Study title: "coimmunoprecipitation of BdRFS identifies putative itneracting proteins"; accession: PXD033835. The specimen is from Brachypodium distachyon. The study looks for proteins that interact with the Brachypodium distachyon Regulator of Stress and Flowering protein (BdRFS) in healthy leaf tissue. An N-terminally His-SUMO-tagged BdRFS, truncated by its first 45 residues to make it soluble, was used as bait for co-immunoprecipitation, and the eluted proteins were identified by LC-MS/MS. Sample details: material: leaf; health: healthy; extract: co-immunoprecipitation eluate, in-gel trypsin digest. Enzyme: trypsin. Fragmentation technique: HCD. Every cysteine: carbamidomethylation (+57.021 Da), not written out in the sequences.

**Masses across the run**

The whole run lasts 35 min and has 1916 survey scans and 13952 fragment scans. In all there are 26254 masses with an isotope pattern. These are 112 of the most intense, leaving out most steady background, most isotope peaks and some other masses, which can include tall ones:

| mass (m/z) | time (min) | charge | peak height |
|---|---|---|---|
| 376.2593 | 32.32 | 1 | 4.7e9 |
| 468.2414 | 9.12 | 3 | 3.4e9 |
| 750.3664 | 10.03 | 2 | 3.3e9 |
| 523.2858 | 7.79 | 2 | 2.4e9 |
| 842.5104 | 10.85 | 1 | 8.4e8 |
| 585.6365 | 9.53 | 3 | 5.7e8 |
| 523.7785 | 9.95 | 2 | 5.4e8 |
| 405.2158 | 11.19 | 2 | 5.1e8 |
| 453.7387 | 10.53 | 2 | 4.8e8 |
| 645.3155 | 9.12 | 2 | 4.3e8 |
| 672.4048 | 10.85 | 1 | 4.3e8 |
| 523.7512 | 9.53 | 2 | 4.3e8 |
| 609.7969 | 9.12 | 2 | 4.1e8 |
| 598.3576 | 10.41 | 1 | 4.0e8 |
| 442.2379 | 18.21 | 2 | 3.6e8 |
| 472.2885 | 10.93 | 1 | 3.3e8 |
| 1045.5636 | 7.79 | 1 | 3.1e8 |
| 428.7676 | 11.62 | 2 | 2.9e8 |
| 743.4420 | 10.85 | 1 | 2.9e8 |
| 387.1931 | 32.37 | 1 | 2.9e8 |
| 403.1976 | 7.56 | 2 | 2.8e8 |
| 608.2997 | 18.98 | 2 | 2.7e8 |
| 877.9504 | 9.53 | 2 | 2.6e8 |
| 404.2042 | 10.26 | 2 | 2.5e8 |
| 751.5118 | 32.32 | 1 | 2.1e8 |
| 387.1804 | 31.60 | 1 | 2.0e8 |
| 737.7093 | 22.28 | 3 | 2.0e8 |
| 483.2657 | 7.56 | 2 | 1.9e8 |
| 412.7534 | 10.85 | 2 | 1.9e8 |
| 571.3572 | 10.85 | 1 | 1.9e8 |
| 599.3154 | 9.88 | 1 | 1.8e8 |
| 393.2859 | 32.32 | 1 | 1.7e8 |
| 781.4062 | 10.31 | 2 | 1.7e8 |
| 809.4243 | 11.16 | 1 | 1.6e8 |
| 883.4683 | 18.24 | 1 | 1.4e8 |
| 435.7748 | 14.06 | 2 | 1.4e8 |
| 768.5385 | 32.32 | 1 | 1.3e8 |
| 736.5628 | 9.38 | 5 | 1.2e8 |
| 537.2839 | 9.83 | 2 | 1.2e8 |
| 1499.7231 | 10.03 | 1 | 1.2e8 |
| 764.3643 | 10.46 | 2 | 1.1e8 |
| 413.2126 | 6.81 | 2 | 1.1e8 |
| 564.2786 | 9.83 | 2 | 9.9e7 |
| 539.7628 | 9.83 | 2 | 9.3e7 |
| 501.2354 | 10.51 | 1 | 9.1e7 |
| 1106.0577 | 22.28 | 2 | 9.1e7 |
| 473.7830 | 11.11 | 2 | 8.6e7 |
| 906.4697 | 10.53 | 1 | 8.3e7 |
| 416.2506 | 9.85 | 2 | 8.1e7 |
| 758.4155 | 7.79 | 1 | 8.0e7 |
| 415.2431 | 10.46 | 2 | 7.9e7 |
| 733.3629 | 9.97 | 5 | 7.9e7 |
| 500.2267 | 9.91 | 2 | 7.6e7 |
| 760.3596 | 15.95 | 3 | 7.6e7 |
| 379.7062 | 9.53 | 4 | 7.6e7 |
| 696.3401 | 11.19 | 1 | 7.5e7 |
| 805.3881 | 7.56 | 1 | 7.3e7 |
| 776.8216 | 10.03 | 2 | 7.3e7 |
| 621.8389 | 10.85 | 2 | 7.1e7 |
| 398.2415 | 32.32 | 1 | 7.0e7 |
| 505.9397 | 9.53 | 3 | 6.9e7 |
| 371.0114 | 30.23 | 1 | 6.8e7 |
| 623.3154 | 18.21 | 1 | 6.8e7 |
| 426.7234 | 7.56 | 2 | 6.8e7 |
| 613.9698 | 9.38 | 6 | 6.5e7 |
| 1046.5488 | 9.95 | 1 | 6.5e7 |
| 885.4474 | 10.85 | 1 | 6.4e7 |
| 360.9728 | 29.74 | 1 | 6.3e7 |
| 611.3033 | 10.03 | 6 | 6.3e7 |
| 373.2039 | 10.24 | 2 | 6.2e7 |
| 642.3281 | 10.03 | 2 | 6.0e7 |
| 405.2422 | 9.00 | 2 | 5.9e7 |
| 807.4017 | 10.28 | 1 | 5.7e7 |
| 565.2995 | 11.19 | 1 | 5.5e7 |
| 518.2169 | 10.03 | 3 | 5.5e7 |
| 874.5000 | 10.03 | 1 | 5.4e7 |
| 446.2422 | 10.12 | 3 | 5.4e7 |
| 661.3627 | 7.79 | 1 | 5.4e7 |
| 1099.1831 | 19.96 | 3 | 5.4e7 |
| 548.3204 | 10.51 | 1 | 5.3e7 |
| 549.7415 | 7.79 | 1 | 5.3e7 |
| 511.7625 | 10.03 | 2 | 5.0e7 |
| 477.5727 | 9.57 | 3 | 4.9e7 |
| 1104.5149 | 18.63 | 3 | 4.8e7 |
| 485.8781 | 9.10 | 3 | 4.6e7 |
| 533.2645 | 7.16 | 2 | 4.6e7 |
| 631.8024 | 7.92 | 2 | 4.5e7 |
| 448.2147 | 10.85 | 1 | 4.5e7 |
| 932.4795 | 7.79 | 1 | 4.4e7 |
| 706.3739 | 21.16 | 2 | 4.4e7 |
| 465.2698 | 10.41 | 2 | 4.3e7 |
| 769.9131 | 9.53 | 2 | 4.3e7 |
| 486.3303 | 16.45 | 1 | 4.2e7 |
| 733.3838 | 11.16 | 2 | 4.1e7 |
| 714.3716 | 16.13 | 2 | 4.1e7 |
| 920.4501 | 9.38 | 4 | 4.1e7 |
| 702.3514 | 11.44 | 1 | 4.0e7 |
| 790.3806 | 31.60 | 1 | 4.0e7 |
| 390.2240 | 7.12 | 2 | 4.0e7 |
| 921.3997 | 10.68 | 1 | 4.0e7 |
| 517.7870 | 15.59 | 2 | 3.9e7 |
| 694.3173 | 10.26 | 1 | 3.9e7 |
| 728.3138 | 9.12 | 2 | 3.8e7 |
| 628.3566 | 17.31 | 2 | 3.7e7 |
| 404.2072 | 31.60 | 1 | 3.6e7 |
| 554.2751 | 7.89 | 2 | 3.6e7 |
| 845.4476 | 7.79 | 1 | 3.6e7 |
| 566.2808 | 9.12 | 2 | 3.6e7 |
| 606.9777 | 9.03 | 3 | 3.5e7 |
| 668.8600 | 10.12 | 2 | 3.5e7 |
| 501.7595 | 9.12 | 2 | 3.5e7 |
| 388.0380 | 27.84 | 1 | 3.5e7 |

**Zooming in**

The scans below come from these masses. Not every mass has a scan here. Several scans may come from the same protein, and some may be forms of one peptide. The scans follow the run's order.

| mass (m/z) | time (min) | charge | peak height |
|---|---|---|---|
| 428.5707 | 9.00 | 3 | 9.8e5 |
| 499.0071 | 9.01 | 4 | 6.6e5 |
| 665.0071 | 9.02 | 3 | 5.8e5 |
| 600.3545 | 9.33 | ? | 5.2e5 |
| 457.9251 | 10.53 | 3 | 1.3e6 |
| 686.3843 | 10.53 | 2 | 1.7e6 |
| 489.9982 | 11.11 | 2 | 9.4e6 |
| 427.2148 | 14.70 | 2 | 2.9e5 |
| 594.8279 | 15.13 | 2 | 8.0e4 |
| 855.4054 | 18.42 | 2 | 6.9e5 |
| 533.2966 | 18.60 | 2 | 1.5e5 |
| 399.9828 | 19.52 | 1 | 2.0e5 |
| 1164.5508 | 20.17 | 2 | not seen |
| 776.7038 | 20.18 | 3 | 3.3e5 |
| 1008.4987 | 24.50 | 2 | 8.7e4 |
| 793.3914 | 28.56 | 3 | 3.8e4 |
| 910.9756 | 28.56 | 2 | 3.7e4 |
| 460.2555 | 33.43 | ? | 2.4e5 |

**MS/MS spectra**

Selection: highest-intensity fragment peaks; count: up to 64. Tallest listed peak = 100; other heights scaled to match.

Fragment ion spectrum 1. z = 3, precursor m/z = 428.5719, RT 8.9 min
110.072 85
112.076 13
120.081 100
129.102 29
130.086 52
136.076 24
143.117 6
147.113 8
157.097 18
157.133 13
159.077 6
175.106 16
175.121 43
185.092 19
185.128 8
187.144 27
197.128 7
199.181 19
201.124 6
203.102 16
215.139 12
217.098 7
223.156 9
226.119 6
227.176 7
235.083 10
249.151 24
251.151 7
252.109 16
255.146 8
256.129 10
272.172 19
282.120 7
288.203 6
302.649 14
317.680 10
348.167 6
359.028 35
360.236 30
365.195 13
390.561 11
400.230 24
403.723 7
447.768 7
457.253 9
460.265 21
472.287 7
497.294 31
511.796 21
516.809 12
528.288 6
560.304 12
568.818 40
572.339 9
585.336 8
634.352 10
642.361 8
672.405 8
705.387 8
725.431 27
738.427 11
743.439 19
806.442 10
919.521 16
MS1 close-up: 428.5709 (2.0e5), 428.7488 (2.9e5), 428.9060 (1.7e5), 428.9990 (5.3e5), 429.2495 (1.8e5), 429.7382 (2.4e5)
Candidate peptides: {"FNQRPQLPQR": "high, 95%"}
Fragment assignments: {"y1": 175.121, "y3": 400.230, "y6": 738.427, "y7²⁺": 447.768, "y8²⁺": 511.796, "y9²⁺": 568.818, "y9-NH3²⁺": 560.304, "imm. F": 120.081}

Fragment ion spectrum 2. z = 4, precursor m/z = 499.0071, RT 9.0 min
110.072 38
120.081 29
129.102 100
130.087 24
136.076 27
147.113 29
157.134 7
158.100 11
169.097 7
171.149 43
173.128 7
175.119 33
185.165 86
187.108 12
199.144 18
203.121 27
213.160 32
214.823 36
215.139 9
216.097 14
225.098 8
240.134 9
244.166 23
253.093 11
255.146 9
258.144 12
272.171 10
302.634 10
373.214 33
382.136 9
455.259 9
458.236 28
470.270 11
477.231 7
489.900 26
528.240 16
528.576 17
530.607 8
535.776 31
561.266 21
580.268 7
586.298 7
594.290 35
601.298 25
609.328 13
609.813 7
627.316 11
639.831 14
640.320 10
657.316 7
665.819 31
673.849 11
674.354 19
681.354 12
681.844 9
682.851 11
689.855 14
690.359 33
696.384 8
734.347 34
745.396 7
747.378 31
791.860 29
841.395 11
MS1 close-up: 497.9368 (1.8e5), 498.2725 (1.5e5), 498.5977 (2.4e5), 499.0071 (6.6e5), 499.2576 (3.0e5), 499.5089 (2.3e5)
Candidate peptides: {"IVVVDHEMPNQGSQQRR": "very high, 99%"}
Fragment assignments: {"y1": 175.119, "y9²⁺": 535.776, "y10²⁺": 601.298, "y11²⁺": 665.819, "y12²⁺": 734.347, "y12³⁺": 489.900, "y13²⁺": 791.860, "y13³⁺": 528.240, "y14²⁺": 841.395, "y14³⁺": 561.266, "y15³⁺": 594.290, "y16³⁺": 627.316, "b2": 213.160, "a2": 185.165, "int(DHE)": 382.136, "imm. H": 110.072, "y13³⁺ 13C": 528.576}

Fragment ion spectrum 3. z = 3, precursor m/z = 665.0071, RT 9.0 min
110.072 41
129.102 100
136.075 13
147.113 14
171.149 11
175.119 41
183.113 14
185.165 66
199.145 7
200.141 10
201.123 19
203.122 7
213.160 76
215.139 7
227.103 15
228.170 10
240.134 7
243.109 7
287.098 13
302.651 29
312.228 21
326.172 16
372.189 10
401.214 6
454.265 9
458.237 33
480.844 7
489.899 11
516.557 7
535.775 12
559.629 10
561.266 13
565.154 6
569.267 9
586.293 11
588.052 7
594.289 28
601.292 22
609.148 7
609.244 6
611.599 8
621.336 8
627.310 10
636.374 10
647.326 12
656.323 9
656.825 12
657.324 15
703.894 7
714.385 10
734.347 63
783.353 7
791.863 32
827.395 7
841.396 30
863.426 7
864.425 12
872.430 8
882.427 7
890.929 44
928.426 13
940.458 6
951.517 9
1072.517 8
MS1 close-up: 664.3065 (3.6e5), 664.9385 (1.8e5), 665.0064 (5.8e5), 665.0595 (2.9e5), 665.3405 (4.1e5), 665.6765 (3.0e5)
Same neutral mass as scan 2, in a different charge state and at about the same time. The peaks in common include scan 2's y9²⁺, y10²⁺, y12²⁺, y13²⁺, y14²⁺, y14³⁺, y15³⁺ and y16³⁺.
Candidate peptides: {"IVVVDHEMPNQGSQQRR": "very high, 99%"}
Fragment assignments: {"y1": 175.119, "y9²⁺": 535.775, "y10²⁺": 601.292, "y12²⁺": 734.347, "y13²⁺": 791.863, "y14²⁺": 841.396, "y14³⁺": 561.266, "y15²⁺": 890.929, "y15³⁺": 594.289, "y16²⁺": 940.458, "y16³⁺": 627.310, "b2": 213.160, "b3": 312.228, "y13-NH3²⁺": 783.353, "a2": 185.165, "int(VV-CO)": 171.149, "int(VV)": 199.145, "int(NQ)": 243.109, "imm. H": 110.072}

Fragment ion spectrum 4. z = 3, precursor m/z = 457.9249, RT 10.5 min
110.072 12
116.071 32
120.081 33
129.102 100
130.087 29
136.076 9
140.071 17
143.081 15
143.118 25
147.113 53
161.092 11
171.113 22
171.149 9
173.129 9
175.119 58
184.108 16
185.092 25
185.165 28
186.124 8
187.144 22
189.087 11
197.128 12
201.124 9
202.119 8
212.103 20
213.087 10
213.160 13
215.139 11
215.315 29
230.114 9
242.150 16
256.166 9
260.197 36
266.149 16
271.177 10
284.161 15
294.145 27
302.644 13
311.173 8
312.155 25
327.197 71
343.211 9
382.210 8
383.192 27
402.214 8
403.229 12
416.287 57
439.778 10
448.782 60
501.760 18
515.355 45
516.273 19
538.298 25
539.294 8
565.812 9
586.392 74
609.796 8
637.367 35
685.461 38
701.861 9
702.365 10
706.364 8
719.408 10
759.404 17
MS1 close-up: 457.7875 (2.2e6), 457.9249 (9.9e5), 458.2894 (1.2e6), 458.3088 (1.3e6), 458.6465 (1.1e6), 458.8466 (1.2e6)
Candidate peptides: {"AGLVSGKDQIIDR": "high, 90%"}
Fragment assignments: {"y1": 175.119, "y3": 403.229, "y3²⁺": 202.119, "y6": 759.404, "y9²⁺": 516.273, "y10²⁺": 565.812, "b3": 242.150}

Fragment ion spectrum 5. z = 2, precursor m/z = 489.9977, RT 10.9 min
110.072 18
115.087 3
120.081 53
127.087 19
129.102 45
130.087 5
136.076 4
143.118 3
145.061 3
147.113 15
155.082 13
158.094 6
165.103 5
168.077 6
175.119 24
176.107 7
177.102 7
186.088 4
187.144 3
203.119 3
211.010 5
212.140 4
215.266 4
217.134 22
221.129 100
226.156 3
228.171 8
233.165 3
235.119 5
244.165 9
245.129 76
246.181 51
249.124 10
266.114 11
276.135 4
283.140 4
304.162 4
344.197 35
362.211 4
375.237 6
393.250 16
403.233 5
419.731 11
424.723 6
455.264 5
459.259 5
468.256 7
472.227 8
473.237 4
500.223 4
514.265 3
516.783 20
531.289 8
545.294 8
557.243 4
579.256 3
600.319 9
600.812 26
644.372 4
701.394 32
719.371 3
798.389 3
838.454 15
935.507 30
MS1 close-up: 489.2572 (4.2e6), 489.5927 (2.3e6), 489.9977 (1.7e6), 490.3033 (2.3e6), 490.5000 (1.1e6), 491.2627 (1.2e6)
Candidate peptides: none found

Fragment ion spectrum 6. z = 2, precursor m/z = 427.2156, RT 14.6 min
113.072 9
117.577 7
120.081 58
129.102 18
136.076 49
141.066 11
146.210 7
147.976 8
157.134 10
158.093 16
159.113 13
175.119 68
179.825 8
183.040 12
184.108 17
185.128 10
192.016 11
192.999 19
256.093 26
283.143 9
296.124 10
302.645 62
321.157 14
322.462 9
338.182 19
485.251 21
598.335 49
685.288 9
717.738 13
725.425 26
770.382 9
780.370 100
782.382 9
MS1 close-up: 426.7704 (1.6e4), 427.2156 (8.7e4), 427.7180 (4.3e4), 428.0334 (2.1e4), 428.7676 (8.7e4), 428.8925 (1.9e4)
Candidate peptides: no confident match

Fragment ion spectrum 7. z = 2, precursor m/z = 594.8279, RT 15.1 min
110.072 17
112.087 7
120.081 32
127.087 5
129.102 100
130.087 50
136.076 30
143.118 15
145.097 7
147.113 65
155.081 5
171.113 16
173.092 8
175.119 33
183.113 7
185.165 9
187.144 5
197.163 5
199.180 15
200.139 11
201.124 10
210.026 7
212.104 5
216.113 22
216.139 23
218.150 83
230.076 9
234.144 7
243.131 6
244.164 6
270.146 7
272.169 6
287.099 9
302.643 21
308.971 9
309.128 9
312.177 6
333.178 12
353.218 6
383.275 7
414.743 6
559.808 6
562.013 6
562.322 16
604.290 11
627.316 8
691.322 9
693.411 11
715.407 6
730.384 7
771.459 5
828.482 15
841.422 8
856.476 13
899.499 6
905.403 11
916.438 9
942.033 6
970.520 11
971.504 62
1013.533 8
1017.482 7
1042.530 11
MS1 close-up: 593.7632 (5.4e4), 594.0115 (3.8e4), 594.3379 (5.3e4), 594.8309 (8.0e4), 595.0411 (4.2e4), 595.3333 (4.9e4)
Candidate peptides: unidentified

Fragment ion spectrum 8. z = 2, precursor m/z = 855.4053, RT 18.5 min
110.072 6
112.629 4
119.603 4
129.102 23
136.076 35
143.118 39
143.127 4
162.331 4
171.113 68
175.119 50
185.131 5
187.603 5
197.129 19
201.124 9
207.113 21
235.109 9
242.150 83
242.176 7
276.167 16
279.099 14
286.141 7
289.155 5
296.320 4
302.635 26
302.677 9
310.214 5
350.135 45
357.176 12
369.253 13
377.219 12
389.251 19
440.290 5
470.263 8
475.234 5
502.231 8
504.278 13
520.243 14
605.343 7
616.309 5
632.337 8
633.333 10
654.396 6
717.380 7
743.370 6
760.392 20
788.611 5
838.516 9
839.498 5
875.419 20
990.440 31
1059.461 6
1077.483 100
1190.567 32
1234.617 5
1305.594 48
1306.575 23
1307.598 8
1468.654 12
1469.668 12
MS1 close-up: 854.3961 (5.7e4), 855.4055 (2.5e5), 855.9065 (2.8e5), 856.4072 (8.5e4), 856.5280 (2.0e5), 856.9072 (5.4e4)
Candidate peptides: {"GLAYDISDDQQDITR": "very high, 99%"}
Fragment assignments: {"y1": 175.119, "y2": 276.167, "y3": 389.251, "y4": 504.278, "y5": 632.337, "y6": 760.392, "y7": 875.419, "y9": 1077.483, "y10": 1190.567, "y11": 1305.594, "y12": 1468.654, "b2": 171.113, "b3": 242.150, "b5": 520.243, "y6-NH3": 743.370, "b5-H2O": 502.231, "a2": 143.118, "int(IS)": 201.124, "int(AY-CO)": 207.113, "int(AY)": 235.109, "int(YD)": 279.099, "int(AYD)": 350.135, "int(QDI)": 357.176, "imm. Y": 136.076, "y12 13C": 1469.668}

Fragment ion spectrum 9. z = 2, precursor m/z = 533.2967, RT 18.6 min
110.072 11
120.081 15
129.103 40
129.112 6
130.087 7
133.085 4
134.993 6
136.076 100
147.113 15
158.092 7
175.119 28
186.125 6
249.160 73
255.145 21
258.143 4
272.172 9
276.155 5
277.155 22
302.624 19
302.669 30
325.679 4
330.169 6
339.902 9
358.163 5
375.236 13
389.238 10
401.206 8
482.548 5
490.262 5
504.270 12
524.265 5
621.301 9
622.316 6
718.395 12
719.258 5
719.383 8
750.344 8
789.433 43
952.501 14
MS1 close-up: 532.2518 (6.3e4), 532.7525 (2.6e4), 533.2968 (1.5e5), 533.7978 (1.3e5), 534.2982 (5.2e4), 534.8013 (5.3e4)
Candidate peptides: {"LYATIDLEK": "very high, 99%"}
Fragment assignments: {"y1": 147.113, "y2": 276.155, "y3": 389.238, "y4": 504.270, "y6": 718.395, "y7": 789.433, "y8": 952.501, "b2": 277.155, "y1-H2O": 129.103, "y1-NH3": 130.087, "y2-H2O": 258.143, "a2": 249.160, "int(TID)": 330.169, "int(DLE)": 358.163, "int(ATID)": 401.206, "imm. Y": 136.076}

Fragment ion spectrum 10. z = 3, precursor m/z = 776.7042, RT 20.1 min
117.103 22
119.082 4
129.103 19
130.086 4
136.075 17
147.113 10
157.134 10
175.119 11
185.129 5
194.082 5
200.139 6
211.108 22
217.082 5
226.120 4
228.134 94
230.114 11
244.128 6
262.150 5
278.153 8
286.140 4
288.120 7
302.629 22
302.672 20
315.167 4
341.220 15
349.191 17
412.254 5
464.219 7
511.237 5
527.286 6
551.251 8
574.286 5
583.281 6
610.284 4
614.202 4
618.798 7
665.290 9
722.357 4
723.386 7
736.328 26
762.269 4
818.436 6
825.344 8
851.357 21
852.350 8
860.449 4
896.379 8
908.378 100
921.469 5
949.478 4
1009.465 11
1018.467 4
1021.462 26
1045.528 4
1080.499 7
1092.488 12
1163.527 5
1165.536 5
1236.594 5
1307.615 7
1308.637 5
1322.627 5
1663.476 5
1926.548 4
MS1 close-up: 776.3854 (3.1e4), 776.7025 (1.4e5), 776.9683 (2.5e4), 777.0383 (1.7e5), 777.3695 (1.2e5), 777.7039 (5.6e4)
Candidate peptides: {"VQLADKYMSEAALGDANSDAMK": "very high, 99%"}
Fragment assignments: {"y1": 147.113, "y2": 278.153, "y3": 349.191, "y4": 464.219, "y5": 551.251, "y6": 665.290, "y7": 736.328, "y8": 851.357, "y9": 908.378, "y10": 1021.462, "y10²⁺": 511.237, "y11": 1092.488, "y12": 1163.527, "b2": 228.134, "b3": 341.220, "b4": 412.254, "b5": 527.286, "b7": 818.436, "b8": 949.478, "b10": 1165.536, "b10²⁺": 583.281, "b11": 1236.594, "b11²⁺": 618.798, "b12": 1307.615, "y1-H2O": 129.103, "y1-NH3": 130.086, "b2-NH3": 211.108, "b10-H2O²⁺": 574.286, "b11-NH3²⁺": 610.284, "a2": 200.139, "int(LA-CO)": 157.134, "int(LA)": 185.129, "int(SE)": 217.082, "int(DK)": 244.128, "int(LGD)": 286.140, "int(SEA)": 288.120, "int(ADK)": 315.167, "imm. Y": 136.075}

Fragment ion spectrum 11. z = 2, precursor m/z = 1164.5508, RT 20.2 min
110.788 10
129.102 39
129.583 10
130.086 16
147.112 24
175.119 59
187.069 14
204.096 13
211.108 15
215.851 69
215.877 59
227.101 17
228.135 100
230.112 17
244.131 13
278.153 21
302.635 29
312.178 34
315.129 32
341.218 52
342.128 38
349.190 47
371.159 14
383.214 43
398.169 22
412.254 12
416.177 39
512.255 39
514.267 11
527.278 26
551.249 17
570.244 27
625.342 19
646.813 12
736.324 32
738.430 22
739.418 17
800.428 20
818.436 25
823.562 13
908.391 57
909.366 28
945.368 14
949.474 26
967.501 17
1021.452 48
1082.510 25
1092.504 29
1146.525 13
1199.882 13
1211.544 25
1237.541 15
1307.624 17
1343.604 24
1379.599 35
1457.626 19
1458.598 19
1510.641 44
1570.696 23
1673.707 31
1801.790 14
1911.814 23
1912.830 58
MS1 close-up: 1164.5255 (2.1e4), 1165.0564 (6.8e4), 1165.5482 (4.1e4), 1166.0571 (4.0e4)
Same neutral mass as scan 10, in a different charge state and at about the same time. Shared peaks include that scan's y1, y2, y3, y5, y7, y9, y10 and y11.
Candidate peptides: {"VQLADKYMSEAALGDANSDAMK": "very high, 99%"}
Fragment assignments: {"y1": 147.112, "y2": 278.153, "y3": 349.190, "y5": 551.249, "y7": 736.324, "y9": 908.391, "y10": 1021.452, "y11": 1092.504, "y14": 1379.599, "y15": 1510.641, "y16": 1673.707, "y17": 1801.790, "b2": 228.135, "b3": 341.218, "b4": 412.254, "b5": 527.278, "b7": 818.436, "b8": 949.474, "b12": 1307.624, "y1-H2O": 129.102, "y1-NH3": 130.086, "y12-NH3": 1146.525, "b2-NH3": 211.108, "b7-H2O": 800.428, "int(AD)": 187.069, "int(DK)": 244.131}

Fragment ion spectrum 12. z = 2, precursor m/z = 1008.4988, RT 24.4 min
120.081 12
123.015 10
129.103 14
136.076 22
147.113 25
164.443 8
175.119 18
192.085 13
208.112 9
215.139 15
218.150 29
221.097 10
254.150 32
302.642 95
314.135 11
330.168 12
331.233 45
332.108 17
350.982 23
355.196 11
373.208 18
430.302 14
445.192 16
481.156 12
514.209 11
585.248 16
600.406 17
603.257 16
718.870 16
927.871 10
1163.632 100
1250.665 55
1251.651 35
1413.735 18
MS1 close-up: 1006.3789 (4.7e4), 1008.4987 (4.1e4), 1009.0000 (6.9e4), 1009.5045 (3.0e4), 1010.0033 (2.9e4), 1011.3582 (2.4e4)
Candidate peptides: {"ASLTDDYSPESSYGLVLAK": "very high, 99%"}
Fragment assignments: {"y1": 147.113, "y2": 218.150, "y3": 331.233, "y4": 430.302, "y6": 600.406, "y11": 1163.632, "y12": 1250.665, "y13": 1413.735, "b4": 373.208, "b6": 603.257, "y1-H2O": 129.103, "b3-H2O": 254.150, "b4-H2O": 355.196, "b6-H2O": 585.248, "int(LT)": 215.139, "int(SPE)": 314.135, "int(LTD)": 330.168, "int(TDD)": 332.108, "int(LTDD)": 445.192, "int(DDYS)": 481.156, "imm. Y": 136.076}

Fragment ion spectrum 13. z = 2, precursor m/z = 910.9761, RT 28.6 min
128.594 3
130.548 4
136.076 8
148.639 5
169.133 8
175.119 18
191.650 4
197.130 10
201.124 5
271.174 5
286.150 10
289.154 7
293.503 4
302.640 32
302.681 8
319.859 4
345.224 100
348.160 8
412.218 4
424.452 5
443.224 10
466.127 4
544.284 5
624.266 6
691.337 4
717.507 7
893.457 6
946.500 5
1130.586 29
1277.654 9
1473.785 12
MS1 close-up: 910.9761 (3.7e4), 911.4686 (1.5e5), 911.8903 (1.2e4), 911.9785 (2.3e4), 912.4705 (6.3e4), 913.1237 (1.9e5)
Candidate peptides: {"SLM[+15.9949]PVFPSPAAGSLFAGR": "high, 90%"}
Fragment assignments: {"y1": 175.119, "y10": 946.500, "y12": 1130.586, "y13": 1277.654, "y15": 1473.785, "b2": 201.124, "b3": 348.160, "b5": 544.284, "b6": 691.337, "y3-NH3": 286.150}

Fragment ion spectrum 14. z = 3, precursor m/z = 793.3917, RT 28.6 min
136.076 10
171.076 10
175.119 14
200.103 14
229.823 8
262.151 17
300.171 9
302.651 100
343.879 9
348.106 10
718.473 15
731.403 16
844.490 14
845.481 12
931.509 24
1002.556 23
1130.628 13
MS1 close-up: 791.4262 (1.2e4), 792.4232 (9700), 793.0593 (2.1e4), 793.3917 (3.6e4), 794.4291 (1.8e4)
Candidate peptides: {"TSEEAAGSTVNEAQASLENLLSR as its M+1 isotope": "high, 85%"}
Fragment assignments: {"y1": 175.119, "y2": 262.151, "y6": 731.403, "y7": 844.490, "y8": 931.509, "y9": 1002.556, "y10": 1130.628, "b2-H2O": 171.076, "int(AQ)": 200.103}

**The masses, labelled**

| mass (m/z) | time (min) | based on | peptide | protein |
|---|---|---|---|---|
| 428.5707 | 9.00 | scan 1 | FNQRPQLPQR | Eukaryotic translation initiation factor 3 subunit D (I1HGC4) |
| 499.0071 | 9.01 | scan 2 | IVVVDHEMPNQGSQQRR | Phospholipase D (I1HCG5) |
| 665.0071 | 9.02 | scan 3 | IVVVDHEMPNQGSQQRR | Phospholipase D (I1HCG5) |
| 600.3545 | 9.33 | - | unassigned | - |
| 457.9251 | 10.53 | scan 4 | AGLVSGKDQIIDR | Phospholipase D (I1HCG5) |
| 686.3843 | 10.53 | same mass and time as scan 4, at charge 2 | AGLVSGKDQIIDR | Phospholipase D (I1HCG5) |
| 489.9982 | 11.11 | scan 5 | unassigned | - |
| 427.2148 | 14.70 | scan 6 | unassigned | - |
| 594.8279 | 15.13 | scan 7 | unassigned | - |
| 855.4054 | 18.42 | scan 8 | GLAYDISDDQQDITR | Ribulose bisphosphate carboxylase/oxygenase activase, chloroplastic (I1IJ15) |
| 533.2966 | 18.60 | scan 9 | LYATIDLEK | Phospholipase D (I1HCG5) |
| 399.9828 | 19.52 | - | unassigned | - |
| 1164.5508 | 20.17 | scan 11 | VQLADKYMSEAALGDANSDAMK | Ribulose bisphosphate carboxylase/oxygenase activase, chloroplastic (I1IJ15) |
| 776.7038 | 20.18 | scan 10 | VQLADKYMSEAALGDANSDAMK | Ribulose bisphosphate carboxylase/oxygenase activase, chloroplastic (I1IJ15) |
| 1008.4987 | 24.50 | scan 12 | ASLTDDYSPESSYGLVLAK | NAD(P)-binding domain-containing protein (I1HKH5) |
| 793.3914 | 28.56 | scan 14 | TSEEAAGSTVNEAQASLENLLSR as its M+1 isotope | NAD(P)-binding domain-containing protein (I1HKH5) |
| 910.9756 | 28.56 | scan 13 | SLM[+15.9949]PVFPSPAAGSLFAGR | NAD(P)-binding domain-containing protein (I1HKH5) |
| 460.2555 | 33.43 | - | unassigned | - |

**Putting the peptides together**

- Scans 2, 3, 4 and 9: 3 peptides of Phospholipase D (LOC100826235, I1HCG5). These scans cover residues 53-61, 337-353 and 489-501 of its 811 residues.
- Scans 8, 10 and 11: 2 peptides of Ribulose bisphosphate carboxylase/oxygenase activase, chloroplastic (LOC100836073, I1IJ15). These scans cover residues 64-78 and 401-422 of its 465 residues.
- Scans 12, 13 and 14: 3 peptides of NAD(P)-binding domain-containing protein (LOC100821004, I1HKH5). These scans cover residues 60-77, 258-276 and 380-402 of its 491 residues.